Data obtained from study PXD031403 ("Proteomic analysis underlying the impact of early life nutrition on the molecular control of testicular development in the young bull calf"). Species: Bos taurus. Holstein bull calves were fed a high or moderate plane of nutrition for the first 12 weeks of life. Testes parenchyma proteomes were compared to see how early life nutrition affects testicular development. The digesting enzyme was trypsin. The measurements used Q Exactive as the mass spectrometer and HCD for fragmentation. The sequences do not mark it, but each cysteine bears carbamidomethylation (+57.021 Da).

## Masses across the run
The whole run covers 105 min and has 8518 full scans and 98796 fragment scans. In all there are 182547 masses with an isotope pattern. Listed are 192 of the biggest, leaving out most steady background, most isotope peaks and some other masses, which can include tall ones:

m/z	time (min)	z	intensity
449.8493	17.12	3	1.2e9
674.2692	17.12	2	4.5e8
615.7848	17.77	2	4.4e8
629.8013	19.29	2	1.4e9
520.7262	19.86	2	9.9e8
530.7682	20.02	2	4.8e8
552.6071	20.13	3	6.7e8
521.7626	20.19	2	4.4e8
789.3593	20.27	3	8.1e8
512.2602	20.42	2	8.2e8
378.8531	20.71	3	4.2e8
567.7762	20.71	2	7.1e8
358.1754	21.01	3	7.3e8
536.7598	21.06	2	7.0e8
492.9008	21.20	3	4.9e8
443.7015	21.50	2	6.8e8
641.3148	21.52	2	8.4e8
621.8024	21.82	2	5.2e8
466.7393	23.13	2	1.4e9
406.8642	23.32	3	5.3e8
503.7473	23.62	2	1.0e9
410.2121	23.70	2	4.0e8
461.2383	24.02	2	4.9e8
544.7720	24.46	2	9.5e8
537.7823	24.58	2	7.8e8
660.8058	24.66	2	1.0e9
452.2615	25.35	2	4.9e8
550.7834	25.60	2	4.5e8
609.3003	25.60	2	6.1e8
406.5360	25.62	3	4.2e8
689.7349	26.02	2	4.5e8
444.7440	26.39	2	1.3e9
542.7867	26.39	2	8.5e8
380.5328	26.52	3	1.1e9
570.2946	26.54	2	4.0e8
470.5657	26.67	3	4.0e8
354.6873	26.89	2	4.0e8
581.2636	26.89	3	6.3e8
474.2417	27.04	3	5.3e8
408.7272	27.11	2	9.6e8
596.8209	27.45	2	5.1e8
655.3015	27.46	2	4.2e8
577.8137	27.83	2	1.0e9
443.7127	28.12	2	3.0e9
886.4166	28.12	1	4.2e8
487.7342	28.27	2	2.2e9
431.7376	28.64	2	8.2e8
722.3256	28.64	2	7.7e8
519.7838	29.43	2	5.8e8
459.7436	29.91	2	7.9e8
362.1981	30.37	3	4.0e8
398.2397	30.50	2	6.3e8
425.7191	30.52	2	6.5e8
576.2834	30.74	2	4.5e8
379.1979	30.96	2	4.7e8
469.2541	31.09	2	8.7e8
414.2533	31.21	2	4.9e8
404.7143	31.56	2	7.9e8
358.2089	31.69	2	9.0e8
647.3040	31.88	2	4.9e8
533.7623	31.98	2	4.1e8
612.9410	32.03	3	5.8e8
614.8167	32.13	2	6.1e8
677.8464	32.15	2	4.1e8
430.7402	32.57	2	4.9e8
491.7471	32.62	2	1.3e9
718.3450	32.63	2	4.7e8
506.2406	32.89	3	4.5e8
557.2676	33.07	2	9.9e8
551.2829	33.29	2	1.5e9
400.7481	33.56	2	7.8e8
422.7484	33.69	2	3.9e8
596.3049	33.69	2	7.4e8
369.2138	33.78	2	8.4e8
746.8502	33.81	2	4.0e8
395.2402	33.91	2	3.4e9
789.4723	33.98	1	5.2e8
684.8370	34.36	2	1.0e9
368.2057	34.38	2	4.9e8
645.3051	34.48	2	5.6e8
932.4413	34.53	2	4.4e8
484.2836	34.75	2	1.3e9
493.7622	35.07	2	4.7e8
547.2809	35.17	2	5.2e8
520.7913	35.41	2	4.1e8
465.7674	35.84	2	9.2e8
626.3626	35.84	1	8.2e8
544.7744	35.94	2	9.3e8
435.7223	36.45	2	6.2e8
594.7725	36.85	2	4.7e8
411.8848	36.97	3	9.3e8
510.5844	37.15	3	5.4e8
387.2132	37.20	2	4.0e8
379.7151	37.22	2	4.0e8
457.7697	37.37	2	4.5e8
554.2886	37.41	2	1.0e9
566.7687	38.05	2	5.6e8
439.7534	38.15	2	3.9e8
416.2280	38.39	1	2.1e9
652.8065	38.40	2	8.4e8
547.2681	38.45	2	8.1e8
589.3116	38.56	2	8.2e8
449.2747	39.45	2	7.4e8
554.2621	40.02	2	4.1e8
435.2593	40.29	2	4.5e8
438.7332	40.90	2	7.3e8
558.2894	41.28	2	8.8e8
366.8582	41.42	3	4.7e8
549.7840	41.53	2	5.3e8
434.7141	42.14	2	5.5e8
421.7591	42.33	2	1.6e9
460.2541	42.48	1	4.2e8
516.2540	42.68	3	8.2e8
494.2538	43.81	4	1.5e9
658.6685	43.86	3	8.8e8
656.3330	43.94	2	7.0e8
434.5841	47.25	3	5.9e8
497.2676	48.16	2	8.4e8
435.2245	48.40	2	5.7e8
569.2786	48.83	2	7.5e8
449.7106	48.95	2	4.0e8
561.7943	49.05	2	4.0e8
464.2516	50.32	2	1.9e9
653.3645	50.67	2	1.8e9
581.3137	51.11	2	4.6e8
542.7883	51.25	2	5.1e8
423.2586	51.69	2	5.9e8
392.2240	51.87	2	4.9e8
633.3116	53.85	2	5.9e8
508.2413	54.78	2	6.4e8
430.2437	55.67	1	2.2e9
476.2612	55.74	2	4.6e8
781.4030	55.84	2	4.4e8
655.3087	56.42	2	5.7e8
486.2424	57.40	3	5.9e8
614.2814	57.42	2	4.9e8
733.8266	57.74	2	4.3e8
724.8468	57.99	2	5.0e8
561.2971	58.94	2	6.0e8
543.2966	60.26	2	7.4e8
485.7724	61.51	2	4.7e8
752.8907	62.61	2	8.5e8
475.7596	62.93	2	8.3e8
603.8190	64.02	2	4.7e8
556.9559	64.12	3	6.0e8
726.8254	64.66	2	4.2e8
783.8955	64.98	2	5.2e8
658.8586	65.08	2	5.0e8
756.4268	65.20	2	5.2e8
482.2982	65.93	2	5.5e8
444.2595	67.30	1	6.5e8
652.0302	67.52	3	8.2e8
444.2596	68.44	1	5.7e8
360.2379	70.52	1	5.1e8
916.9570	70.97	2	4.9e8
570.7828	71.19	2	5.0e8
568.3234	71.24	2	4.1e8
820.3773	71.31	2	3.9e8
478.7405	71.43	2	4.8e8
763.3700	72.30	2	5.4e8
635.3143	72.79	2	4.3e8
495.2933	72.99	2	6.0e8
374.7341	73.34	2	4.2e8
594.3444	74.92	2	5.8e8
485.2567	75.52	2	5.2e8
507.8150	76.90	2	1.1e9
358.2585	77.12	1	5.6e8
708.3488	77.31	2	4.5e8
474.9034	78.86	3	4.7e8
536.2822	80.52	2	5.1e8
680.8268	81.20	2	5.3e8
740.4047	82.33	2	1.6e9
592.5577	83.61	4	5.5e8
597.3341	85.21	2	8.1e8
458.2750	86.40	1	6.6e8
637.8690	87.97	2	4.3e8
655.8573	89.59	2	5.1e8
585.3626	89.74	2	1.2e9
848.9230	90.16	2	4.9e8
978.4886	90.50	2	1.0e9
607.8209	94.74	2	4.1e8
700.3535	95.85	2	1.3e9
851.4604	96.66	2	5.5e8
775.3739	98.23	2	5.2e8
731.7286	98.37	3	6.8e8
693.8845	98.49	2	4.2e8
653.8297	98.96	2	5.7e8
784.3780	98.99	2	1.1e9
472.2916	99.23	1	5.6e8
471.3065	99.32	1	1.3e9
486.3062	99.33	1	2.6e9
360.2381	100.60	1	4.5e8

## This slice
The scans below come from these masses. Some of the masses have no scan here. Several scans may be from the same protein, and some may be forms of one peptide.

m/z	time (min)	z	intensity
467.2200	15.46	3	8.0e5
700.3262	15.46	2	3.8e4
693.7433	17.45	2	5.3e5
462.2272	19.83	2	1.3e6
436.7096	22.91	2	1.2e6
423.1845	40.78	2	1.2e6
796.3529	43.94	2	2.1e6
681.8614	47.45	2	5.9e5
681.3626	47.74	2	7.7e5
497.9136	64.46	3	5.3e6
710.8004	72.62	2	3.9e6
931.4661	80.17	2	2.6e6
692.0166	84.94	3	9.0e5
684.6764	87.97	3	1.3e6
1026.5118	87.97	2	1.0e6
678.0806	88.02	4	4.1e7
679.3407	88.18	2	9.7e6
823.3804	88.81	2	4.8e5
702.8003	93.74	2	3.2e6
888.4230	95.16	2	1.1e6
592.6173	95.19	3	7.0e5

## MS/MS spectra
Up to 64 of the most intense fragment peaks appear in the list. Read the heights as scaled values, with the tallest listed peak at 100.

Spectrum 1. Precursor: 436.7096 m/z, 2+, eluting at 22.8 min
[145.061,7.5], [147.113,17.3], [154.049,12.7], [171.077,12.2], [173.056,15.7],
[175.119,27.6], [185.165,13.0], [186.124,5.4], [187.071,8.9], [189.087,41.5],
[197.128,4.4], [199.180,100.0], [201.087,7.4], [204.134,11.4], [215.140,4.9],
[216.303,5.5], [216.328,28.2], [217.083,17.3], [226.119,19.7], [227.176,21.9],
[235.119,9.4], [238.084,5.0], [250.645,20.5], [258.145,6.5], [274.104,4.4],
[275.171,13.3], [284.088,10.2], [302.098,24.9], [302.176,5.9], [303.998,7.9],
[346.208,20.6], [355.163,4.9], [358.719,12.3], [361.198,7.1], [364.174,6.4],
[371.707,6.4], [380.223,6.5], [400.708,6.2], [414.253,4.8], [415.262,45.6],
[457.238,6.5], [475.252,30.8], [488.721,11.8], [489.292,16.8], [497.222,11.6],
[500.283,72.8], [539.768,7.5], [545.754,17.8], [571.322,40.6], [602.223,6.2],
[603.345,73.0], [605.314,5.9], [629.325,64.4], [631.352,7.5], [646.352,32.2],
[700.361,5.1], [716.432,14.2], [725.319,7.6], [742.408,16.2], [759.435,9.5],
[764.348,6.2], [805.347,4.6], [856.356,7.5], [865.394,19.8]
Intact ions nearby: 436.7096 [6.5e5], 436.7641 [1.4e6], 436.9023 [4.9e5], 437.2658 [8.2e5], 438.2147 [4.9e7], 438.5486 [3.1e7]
Proposed peptides: {"DGEAPLDR": "99%"}
Protein: Methyl-CpG binding domain protein 3 (MBD3, A0AAA9T4U1)
Marked peaks: {"y1 +R": 175.119, "y4 +PLD": 500.283, "y4++": 250.645, "y5 +A": 571.322, "y6 +E": 700.361, "b2 +DG": 173.056, "b3 +E": 302.098, "b3-H2O": 284.088, "a2": 145.061, "a3": 274.104, "int GEAP": 355.163}

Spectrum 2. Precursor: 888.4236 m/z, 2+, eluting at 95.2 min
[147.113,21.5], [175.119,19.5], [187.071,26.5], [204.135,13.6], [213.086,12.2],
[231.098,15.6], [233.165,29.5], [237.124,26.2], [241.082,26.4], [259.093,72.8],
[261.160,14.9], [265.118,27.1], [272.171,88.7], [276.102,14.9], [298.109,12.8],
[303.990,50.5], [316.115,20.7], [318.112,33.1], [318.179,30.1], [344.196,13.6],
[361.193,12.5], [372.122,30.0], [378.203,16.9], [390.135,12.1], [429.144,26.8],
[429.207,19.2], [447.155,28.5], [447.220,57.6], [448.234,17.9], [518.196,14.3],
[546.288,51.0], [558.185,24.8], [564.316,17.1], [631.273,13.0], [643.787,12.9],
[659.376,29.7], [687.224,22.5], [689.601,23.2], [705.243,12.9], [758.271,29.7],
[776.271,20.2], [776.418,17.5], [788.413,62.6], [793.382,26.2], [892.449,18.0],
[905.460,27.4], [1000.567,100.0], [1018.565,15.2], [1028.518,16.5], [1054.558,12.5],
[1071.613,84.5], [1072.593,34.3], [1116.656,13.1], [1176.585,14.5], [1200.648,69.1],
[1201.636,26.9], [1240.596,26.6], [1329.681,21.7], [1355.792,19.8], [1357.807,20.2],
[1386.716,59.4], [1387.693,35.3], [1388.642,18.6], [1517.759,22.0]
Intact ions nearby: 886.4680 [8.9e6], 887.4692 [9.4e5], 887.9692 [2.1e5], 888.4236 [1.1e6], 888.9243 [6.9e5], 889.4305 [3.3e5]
Proposed peptides: {"EEMGEEAIVELVENGK": "99%"}
Protein: Myosin-9 (MYH9, F1MQ37)
Marked peaks: {"y1 +K": 147.113, "y2 +G": 204.135, "y3 +N": 318.179, "y4 +E": 447.220, "y5 +V": 546.288, "y6 +L": 659.376, "y7 +E": 788.413, "y9 +IV": 1000.567, "y10 +A": 1071.613, "y11 +E": 1200.648, "y12 +E": 1329.681, "y13 +G": 1386.716, "y14 +M": 1517.759, "b2 +EE": 259.093, "b3 +M": 390.135, "b4 +G": 447.155, "b6 +EE": 705.243, "b7 +A": 776.271, "y4-H2O": 429.207, "b2-H2O": 241.082, "b3-H2O": 372.122, "b4-H2O": 429.144, "b5-H2O": 558.185, "b6-H2O": 687.224, "b7-H2O": 758.271, "a2": 231.098, "int GE": 187.071, "int GEE": 316.115, "int EMG": 318.112}

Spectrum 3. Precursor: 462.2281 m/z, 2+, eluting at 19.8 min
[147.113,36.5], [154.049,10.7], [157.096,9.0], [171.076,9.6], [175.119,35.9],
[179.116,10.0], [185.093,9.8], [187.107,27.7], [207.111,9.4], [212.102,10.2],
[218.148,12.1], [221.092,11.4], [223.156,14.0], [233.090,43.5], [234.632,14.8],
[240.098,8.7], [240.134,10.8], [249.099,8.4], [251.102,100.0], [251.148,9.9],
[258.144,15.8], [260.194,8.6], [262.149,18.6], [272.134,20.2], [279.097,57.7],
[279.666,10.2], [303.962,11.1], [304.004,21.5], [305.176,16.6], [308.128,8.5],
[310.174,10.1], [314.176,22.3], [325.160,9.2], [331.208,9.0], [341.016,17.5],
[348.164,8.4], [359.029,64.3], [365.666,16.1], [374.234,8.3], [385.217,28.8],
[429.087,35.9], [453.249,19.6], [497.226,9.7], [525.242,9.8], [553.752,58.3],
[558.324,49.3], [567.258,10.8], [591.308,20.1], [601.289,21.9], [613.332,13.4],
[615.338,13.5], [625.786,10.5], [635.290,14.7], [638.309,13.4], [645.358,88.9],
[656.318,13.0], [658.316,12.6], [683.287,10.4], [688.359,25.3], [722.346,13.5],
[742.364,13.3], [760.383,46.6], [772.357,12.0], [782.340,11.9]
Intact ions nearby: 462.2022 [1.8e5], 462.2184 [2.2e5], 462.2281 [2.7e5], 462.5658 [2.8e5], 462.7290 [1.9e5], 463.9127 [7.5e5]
Proposed peptides: {"YDSPSQVK": "99%"}
Protein: Methyl-CpG binding domain protein 3 (MBD3, A0AAA9T4U1)
Marked peaks: {"y1 +K": 147.113, "y5": 558.324, "y5++": 279.666, "y6 +S": 645.358, "y7 +D": 760.383, "b2 +YD": 279.097, "y6-H2O++": 314.176, "a2": 251.102}

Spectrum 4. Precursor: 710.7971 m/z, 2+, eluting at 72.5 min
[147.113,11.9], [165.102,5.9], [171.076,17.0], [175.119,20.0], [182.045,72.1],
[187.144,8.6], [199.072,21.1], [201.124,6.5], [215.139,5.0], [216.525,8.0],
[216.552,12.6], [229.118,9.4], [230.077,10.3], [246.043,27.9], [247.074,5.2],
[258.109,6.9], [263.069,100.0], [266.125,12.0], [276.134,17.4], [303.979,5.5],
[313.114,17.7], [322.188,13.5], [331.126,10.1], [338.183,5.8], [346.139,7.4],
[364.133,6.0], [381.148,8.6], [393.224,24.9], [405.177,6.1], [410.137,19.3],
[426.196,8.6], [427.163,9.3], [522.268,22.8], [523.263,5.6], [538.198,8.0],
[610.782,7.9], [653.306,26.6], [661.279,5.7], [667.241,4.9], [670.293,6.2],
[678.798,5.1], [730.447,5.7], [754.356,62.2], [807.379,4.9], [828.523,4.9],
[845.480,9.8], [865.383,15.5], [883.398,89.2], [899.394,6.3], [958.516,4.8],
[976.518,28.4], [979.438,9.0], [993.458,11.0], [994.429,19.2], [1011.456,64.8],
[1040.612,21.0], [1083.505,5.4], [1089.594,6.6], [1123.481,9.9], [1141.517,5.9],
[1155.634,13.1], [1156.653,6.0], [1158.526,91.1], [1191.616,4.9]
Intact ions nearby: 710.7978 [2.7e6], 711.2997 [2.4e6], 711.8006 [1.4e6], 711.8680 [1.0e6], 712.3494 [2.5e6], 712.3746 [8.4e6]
Proposed peptides: {"DM[Oxidation]FQETMEAFR": "99%"}
Protein: Myosin-9 (MYH9, F1MQ37)
Marked peaks: {"y1 +R": 175.119, "y2 +F": 322.188, "y3 +A": 393.224, "y4 +E": 522.268, "y5 +M": 653.306, "y6 +T": 754.356, "y7 +E": 883.398, "y8 +Q": 1011.456, "y9 +F": 1158.526, "b2 +DM[Oxidation]": 263.069, "b3 +F": 410.137, "b4 +Q": 538.198, "b5 +E": 667.241, "y7-H2O": 865.383, "y8-NH3": 994.429, "b2-CH4SO": 199.072, "b3-CH4SO": 346.139, "precursor-CH4SO++": 678.798, "int QE": 258.109, "int FQ": 276.134, "int FQE": 405.177}

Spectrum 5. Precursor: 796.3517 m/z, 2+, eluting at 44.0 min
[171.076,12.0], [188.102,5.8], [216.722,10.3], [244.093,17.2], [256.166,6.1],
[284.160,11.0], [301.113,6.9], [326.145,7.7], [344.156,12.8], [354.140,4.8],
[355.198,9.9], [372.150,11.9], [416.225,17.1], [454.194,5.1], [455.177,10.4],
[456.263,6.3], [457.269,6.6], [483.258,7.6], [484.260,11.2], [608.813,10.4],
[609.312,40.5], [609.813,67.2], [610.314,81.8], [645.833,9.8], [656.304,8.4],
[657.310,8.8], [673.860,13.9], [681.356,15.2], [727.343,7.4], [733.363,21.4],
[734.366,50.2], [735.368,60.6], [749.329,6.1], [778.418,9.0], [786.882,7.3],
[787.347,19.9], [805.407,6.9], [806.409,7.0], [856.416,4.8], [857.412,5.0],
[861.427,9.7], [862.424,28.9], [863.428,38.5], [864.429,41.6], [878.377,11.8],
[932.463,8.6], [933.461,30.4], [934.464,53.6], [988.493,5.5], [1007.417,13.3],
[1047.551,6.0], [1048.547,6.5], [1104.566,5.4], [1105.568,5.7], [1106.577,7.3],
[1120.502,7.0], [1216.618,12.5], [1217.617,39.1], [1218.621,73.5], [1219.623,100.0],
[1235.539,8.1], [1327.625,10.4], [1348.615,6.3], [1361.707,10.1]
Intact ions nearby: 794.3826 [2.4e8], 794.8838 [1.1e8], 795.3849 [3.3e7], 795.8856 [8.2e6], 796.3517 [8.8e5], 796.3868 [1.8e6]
Proposed peptides: {"QDLDLEEEEDAASK": "90%"}
Protein: Reticulophagy regulator family member 2 (RETREG2, F1MUR7)
Marked peaks: {"y7": 749.329, "y8 +E": 878.377, "y9 +E": 1007.417, "y10 +L": 1120.502, "y11 +D": 1235.539, "y12 +L": 1348.615, "b2 +QD": 244.093, "b4-H2O": 454.194, "b4-NH3": 455.177, "precursor-H2O++": 787.347}

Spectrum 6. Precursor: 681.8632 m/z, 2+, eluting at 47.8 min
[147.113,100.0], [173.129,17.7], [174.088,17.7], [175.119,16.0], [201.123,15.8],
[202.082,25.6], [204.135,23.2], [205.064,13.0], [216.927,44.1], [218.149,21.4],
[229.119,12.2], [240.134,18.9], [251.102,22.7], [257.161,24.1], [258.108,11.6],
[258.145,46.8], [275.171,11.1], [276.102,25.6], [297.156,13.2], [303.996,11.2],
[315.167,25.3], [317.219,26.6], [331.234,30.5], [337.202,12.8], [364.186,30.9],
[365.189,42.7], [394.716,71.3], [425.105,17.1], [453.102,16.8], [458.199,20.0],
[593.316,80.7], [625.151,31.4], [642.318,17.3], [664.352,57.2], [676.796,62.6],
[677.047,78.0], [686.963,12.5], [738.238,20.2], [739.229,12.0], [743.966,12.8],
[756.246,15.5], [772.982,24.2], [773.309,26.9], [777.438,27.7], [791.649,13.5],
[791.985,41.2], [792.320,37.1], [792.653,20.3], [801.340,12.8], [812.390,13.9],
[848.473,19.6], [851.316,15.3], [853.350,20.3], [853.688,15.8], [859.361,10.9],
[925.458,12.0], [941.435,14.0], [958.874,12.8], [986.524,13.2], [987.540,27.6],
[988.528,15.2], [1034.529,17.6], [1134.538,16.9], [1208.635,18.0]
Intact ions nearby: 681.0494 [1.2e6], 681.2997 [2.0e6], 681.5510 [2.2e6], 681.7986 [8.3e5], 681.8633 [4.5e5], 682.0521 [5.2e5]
Proposed peptides: {"LDVGEAIAPPSHR via the M+1 peak": "99%"}
Protein: Proline, glutamate and leucine rich protein 1 (PELP1, E1BDV5)
Marked peaks: {"y1 +R": 175.119, "y5": 593.316, "y6 +A": 664.352, "y7 +I": 777.438, "y8 +A": 848.473, "y10 +GE": 1034.529, "b2 +LD": 229.119, "a2": 201.123}

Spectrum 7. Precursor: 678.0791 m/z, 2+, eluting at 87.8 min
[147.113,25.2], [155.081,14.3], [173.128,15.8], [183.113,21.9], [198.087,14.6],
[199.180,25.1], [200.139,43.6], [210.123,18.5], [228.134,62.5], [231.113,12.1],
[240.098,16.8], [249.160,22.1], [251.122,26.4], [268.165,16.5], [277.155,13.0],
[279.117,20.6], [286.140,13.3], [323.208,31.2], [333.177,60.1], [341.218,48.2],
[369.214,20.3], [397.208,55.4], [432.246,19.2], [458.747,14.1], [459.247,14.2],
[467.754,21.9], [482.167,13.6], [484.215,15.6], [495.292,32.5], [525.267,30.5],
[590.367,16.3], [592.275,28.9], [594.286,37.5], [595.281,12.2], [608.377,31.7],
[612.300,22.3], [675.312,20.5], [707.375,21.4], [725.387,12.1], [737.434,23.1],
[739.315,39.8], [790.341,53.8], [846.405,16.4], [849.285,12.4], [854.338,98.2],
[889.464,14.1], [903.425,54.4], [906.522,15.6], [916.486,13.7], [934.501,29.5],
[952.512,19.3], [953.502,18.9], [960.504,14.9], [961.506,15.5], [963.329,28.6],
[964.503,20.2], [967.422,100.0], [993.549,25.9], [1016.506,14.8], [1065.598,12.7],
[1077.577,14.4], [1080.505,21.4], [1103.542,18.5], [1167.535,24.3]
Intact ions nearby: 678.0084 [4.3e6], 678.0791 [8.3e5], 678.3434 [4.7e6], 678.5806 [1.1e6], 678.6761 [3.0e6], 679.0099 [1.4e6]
Proposed peptides: no reliable match
Some peaks fit a peptide that may have been co-isolated: QVIPGLEQSLLDM[Oxidation]CVGEK [z=3] - y1 147.113, b2 228.134, y3 333.177, b3 341.218, y4 432.246, b5 495.292, y5 592.275, b6 608.377, y6 739.315, y7 854.338, b9 952.512, y8 967.422, b10 1065.598, y9 1080.505, y10 1167.535

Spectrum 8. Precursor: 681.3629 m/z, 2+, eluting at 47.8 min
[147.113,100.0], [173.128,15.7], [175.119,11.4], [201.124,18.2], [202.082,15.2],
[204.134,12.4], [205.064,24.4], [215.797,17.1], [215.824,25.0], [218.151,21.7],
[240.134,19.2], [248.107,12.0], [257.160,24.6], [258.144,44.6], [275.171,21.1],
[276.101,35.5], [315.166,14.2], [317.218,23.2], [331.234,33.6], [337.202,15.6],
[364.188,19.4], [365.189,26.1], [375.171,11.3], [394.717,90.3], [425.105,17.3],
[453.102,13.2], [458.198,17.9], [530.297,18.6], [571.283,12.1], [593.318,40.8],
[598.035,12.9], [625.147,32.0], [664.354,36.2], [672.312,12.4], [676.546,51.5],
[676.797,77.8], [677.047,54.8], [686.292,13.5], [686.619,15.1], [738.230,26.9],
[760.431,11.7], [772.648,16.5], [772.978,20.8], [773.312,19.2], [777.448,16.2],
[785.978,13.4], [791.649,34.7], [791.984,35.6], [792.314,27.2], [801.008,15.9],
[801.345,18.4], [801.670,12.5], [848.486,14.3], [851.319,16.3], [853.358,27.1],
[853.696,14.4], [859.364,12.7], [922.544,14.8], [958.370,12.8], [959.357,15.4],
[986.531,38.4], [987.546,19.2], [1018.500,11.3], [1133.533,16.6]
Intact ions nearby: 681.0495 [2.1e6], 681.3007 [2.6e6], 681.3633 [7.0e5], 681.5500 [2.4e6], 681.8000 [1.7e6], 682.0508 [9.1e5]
Proposed peptides: {"LDVGEAIAPPSHR": "90%"}
Protein: Proline, glutamate and leucine rich protein 1 (PELP1, E1BDV5)
Marked peaks: {"y1 +R": 175.119, "y5": 593.318, "y6 +A": 664.354, "y7 +I": 777.448, "y8 +A": 848.486, "a2": 201.124}

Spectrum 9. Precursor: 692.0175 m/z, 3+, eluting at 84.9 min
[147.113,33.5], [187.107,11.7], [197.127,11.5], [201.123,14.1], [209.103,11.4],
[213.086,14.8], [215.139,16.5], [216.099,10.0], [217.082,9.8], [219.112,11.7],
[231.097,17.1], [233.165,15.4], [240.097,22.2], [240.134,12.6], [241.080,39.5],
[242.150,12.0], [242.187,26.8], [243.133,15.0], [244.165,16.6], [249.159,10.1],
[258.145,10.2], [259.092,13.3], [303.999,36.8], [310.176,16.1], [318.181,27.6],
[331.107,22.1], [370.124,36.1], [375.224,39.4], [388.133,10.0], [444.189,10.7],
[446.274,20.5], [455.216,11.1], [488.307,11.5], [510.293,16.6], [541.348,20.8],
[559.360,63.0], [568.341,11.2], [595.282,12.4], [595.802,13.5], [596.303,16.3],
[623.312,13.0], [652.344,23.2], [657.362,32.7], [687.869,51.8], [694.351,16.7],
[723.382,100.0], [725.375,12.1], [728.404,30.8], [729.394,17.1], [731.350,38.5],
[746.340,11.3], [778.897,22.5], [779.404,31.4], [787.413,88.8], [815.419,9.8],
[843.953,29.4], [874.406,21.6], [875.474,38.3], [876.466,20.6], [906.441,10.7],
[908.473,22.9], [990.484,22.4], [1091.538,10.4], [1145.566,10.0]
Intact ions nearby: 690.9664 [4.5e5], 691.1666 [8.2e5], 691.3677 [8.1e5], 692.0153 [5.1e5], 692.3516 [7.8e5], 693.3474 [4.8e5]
Proposed peptides: {"EEELQAALARVEEETTQK": "90%"}
Protein: Myosin-9 (MYH9, F1MQ37)
Marked peaks: {"y1 +K": 147.113, "y10++": 595.802, "y11++ +L": 652.344, "y12++ +A": 687.869, "y13++ +A": 723.382, "y14++ +Q": 787.413, "y15++ +L": 843.953, "y16++ +E": 908.473, "b2 +EE": 259.092, "b3 +E": 388.133, "y2-NH3": 258.145, "y14-NH3++": 778.897, "b2-H2O": 241.080, "b3-H2O": 370.124, "a2": 231.097, "y10++ isotope": 596.303, "y14-NH3++ isotope": 779.404}
Likely interfering peptide: VDGHTLASSNTDFAFSLYK [z=3] - y2 310.176, y4 510.293, b6 623.312, y5 657.362, b7 694.351, y9 1091.538

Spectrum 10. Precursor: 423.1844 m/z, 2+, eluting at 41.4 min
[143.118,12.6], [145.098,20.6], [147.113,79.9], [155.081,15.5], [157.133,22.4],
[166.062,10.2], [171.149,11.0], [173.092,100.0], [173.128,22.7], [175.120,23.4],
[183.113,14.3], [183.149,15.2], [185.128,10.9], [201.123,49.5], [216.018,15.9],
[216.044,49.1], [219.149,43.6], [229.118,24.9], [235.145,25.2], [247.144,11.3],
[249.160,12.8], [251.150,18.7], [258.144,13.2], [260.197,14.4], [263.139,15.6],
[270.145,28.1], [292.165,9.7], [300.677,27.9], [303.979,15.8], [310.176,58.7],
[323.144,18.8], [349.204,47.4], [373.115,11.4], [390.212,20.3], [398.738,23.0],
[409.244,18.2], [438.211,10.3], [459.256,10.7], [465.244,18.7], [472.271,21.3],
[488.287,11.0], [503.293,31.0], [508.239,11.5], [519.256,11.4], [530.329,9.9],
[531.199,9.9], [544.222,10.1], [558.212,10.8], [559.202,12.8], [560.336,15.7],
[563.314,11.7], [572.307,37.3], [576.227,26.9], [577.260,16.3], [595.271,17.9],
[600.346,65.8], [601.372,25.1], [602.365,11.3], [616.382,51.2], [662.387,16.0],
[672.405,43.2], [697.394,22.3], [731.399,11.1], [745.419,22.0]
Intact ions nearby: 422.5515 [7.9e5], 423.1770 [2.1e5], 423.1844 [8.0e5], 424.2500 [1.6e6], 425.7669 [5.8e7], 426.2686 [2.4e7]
Proposed peptides: {"QM[Oxidation]NWPPG": "85%", "something else": "15%"}
Protein: Adenosine 5'-monophosphoramidase HINT1 (HINT1, P62958)
Marked peaks: {"y2 +PG": 173.092, "y3 +P": 270.145, "b4": 576.227, "y2-H2O": 155.081, "y4-H2O": 438.211, "b3-NH3": 373.115, "b4-H2O": 558.212, "b4-NH3": 559.202}

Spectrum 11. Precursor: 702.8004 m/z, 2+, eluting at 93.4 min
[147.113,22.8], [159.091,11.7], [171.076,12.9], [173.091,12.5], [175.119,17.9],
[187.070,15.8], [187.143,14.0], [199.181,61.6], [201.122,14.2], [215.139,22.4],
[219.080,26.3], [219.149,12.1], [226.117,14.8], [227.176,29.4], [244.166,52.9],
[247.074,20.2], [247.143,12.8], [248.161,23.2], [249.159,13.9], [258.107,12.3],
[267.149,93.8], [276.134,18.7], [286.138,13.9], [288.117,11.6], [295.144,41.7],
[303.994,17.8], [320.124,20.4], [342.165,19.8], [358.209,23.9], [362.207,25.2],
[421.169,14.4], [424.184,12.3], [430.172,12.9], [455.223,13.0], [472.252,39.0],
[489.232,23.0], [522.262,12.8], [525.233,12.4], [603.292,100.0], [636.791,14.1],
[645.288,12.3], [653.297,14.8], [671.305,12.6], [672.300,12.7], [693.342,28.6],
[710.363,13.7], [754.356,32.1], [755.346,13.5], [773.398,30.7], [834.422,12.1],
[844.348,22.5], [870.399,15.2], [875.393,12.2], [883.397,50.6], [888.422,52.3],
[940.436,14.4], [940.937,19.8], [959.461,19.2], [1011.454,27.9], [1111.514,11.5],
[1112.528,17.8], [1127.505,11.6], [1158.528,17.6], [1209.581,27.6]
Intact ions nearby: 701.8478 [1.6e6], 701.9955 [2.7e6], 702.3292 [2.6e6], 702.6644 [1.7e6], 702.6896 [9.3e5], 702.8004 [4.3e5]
Against scan 4, the neutral mass is about 15.99 Da lighter. Shared peaks include that scan's y1, y4, y5, y6, y7, y8 and y9. Moved by the same mass: scan 4's b2 to 247.074.
Proposed peptides: {"DMFQETMEAFR": "99%"}
Protein: Myosin-9 (MYH9, F1MQ37)
Marked peaks: {"y1 +R": 175.119, "y4 +EAF": 522.262, "y5 +M": 653.297, "y6 +T": 754.356, "y7 +E": 883.397, "y8 +Q": 1011.454, "y9 +F": 1158.528, "y10++ +M": 645.288, "b2 +DM": 247.074, "a2": 219.080}

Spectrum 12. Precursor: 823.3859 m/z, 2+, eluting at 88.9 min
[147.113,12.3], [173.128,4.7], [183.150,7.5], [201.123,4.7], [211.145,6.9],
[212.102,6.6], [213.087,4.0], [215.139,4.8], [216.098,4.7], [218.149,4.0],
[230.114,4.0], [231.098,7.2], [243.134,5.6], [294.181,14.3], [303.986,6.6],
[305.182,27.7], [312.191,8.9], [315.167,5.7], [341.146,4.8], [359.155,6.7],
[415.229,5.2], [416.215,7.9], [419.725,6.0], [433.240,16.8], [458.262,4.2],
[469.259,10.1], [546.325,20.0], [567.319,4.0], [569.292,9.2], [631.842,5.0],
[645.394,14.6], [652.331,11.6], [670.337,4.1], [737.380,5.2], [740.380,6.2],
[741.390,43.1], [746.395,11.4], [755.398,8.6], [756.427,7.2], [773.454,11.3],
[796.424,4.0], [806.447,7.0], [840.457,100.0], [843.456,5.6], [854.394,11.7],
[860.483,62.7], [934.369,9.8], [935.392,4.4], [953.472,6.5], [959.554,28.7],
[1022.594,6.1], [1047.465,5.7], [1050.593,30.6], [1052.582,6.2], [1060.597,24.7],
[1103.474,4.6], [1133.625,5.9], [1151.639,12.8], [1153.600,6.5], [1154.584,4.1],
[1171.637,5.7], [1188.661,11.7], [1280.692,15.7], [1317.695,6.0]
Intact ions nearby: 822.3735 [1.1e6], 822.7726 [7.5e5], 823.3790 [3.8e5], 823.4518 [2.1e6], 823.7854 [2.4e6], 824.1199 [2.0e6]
Proposed peptides: {"LEENLIFFCQ[Deamidated]M[Oxidation]GK": "30%", "something else": "70%"}
Protein: Thiosulfate sulfurtransferase like domain containing 1 (TSTD1, F1MW03), if the peptide is right
Marked peaks: {"y1 +K": 147.113, "y7": 934.369, "y8 +I": 1047.465, "b2 +LE": 243.134, "y4-CH4SO": 416.215, "a2": 215.139}

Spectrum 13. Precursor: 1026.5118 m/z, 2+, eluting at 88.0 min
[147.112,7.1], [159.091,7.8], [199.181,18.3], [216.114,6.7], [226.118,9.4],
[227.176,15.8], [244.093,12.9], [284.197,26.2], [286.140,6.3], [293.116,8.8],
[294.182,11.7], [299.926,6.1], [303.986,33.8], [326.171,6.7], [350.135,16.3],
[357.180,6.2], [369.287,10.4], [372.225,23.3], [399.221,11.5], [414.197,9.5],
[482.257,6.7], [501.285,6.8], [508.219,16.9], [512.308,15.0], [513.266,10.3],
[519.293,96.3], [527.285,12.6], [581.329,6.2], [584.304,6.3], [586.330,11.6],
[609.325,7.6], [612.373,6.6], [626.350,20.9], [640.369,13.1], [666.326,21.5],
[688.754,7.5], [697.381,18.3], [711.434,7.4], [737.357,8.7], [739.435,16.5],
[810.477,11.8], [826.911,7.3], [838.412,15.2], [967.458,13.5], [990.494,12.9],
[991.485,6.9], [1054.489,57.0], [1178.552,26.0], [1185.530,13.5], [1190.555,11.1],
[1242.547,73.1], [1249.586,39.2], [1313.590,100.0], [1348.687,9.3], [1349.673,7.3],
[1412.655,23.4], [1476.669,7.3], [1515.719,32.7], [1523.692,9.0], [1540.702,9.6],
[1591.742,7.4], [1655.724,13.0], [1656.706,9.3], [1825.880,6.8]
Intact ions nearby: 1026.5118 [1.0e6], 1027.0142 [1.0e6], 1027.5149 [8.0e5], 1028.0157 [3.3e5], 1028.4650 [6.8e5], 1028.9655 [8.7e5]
Proposed peptides: {"IIGLDQVAGMSETAM[Oxidation]PGAFK": "99%"}
Protein: Myosin-9 (MYH9, F1MQ37)
Marked peaks: {"y1 +K": 147.112, "y2 +F": 294.182, "y5 +PGA": 519.293, "y6 +M[Oxidation]": 666.326, "y7 +A": 737.357, "y8 +T": 838.412, "y9 +E": 967.458, "y10 +S": 1054.489, "y11 +M": 1185.530, "y12 +G": 1242.547, "y13 +A": 1313.590, "y14 +V": 1412.655, "y15 +Q": 1540.702, "y16 +D": 1655.724, "b2 +II": 227.176, "b3 +G": 284.197, "b5 +LD": 512.308, "b6 +Q": 640.369, "b7 +V": 739.435, "b8 +A": 810.477, "y10-CH4SO": 990.494, "y12-CH4SO": 1178.552, "y13-CH4SO": 1249.586, "y15-NH3": 1523.692, "y16-CH4SO": 1591.742, "b15-H2O": 1515.719, "a2": 199.181, "a6": 612.373, "int PGA": 226.118, "int DQ": 244.093, "int GLD": 286.140, "int LDQ": 357.180, "int IGLD": 399.221, "int GLDQ": 414.197}

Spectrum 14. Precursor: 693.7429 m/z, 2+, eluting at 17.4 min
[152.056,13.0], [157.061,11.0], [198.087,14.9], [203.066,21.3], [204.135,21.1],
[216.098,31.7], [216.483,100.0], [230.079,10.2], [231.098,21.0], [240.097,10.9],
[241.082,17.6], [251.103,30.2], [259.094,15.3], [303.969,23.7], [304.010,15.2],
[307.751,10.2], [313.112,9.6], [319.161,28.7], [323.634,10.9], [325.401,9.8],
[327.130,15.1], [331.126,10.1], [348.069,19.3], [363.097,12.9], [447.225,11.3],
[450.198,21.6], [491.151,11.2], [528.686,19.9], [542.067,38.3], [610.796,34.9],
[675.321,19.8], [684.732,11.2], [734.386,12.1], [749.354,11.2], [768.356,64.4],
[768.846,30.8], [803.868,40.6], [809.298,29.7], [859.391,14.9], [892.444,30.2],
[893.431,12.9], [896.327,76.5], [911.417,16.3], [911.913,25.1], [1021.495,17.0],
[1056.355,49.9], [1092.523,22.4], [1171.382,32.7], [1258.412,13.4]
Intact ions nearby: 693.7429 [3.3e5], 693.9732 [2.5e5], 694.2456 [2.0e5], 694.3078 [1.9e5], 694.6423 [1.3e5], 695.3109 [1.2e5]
Proposed peptides: {"GASDCSDDEMDGK": "99%"}
Protein: Myosin-9 (MYH9, F1MQ37)
Marked peaks: {"y2 +GK": 204.135, "y3 +D": 319.161, "y4 +M": 450.198, "y7 +DDE": 809.298, "y8 +S": 896.327, "y9 +C": 1056.355, "y9++": 528.686, "y10 +D": 1171.382, "y11 +S": 1258.412, "b3 +GAS": 216.098, "b4 +D": 331.126, "b5 +C": 491.151, "b3-H2O": 198.087, "b4-H2O": 313.112, "precursor-H2O++": 684.732, "int SDC": 363.097}

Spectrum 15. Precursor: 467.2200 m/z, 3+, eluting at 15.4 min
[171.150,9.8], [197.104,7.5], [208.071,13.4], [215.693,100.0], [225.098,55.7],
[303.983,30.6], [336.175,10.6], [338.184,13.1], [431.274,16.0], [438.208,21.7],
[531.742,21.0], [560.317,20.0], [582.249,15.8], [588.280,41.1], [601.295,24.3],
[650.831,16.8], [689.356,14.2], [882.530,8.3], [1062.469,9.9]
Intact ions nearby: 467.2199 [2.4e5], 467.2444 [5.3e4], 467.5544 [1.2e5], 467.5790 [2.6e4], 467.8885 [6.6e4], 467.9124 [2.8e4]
Proposed peptides: {"SHLDEEEEQRK": "99%"}
Protein: Phosducin-like protein (PDCL, Q2HJA9)
Marked peaks: {"y3 +QRK": 431.274, "y4 +E": 560.317, "y5 +E": 689.356, "y8 +DEE": 1062.469, "y8++": 531.742, "y9++ +L": 588.280, "y10+++ +H": 438.208, "b2 +SH": 225.098, "b3 +L": 338.184, "b5 +DE": 582.249, "y5-H2O++": 336.175, "a2": 197.104}

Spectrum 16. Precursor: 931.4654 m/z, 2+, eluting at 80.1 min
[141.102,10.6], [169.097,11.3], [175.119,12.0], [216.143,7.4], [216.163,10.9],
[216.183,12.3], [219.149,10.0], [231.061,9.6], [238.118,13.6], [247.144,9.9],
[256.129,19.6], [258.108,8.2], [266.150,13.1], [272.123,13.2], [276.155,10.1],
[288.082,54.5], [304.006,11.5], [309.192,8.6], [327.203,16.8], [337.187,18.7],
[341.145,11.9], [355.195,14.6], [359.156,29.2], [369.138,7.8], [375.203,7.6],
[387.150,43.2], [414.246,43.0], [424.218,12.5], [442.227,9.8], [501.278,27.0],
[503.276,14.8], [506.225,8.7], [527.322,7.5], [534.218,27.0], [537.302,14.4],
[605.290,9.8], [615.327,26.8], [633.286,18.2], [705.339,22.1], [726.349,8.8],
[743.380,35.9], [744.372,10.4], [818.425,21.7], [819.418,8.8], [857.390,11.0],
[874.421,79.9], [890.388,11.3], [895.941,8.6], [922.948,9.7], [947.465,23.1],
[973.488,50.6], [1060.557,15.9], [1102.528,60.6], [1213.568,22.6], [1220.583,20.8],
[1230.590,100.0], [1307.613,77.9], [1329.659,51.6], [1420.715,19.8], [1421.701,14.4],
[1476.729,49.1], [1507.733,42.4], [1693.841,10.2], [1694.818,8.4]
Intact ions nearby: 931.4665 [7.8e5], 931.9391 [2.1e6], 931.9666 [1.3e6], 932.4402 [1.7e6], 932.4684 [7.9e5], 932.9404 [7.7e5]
Proposed peptides: {"APSVSISCLELSDNLEK": "99%"}
Protein: Solute carrier family 30 member 1 (SLC30A1, E1BN60)
Marked peaks: {"y2 +EK": 276.155, "y4 +NL": 503.276, "y6 +SD": 705.339, "y7 +L": 818.425, "y8 +E": 947.465, "y9 +L": 1060.557, "y10 +C": 1220.583, "y11 +S": 1307.613, "y12 +I": 1420.715, "y13 +S": 1507.733, "y15 +SV": 1693.841, "y16++ +P": 895.941, "b2 +AP": 169.097, "b3 +S": 256.129, "b4 +V": 355.195, "b5 +S": 442.227, "b3-H2O": 238.118, "b4-H2O": 337.187, "b5-H2O": 424.218, "b6-H2O": 537.302, "a2": 141.102, "a4": 327.203, "precursor-NH3++": 922.948}

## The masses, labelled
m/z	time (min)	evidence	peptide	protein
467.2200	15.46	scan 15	SHLDEEEEQRK	PDCL
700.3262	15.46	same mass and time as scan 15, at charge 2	SHLDEEEEQRK	PDCL
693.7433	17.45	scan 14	GASDCSDDEMDGK	MYH9
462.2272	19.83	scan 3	YDSPSQVK	MBD3
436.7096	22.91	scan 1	DGEAPLDR	MBD3
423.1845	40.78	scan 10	QM[Oxidation]NWPPG	HINT1
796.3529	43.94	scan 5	QDLDLEEEEDAASK	RETREG2
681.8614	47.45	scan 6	LDVGEAIAPPSHR via the M+1 peak	PELP1
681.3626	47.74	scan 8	LDVGEAIAPPSHR	PELP1
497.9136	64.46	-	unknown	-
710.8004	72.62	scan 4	DM[Oxidation]FQETMEAFR	MYH9
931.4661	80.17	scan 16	APSVSISCLELSDNLEK	SLC30A1
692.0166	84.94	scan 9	EEELQAALARVEEETTQK	MYH9
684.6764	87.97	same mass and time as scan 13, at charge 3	IIGLDQVAGMSETAM[Oxidation]PGAFK	MYH9
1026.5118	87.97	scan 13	IIGLDQVAGMSETAM[Oxidation]PGAFK	MYH9
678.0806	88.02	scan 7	unknown	-
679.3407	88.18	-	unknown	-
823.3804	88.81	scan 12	LEENLIFFCQ[Deamidated]M[Oxidation]GK (only a guess)	TSTD1, if the peptide is right
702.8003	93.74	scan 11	DMFQETMEAFR	MYH9
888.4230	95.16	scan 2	EEMGEEAIVELVENGK	MYH9
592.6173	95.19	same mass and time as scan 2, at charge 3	EEMGEEAIVELVENGK	MYH9

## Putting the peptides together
- Scans 1 and 3: 2 peptides of Methyl-CpG binding domain protein 3 (MBD3, A0AAA9T4U1). These scans cover residues 83-90 and 257-264 of its 289 residues.
- Scans 2, 4, 9, 11, 13 and 14: 5 peptides of Myosin-9 (MYH9, F1MQ37). These scans cover residues 48-63, 317-327, 618-637, 1082-1099 and 1938-1950 of its 1965 residues.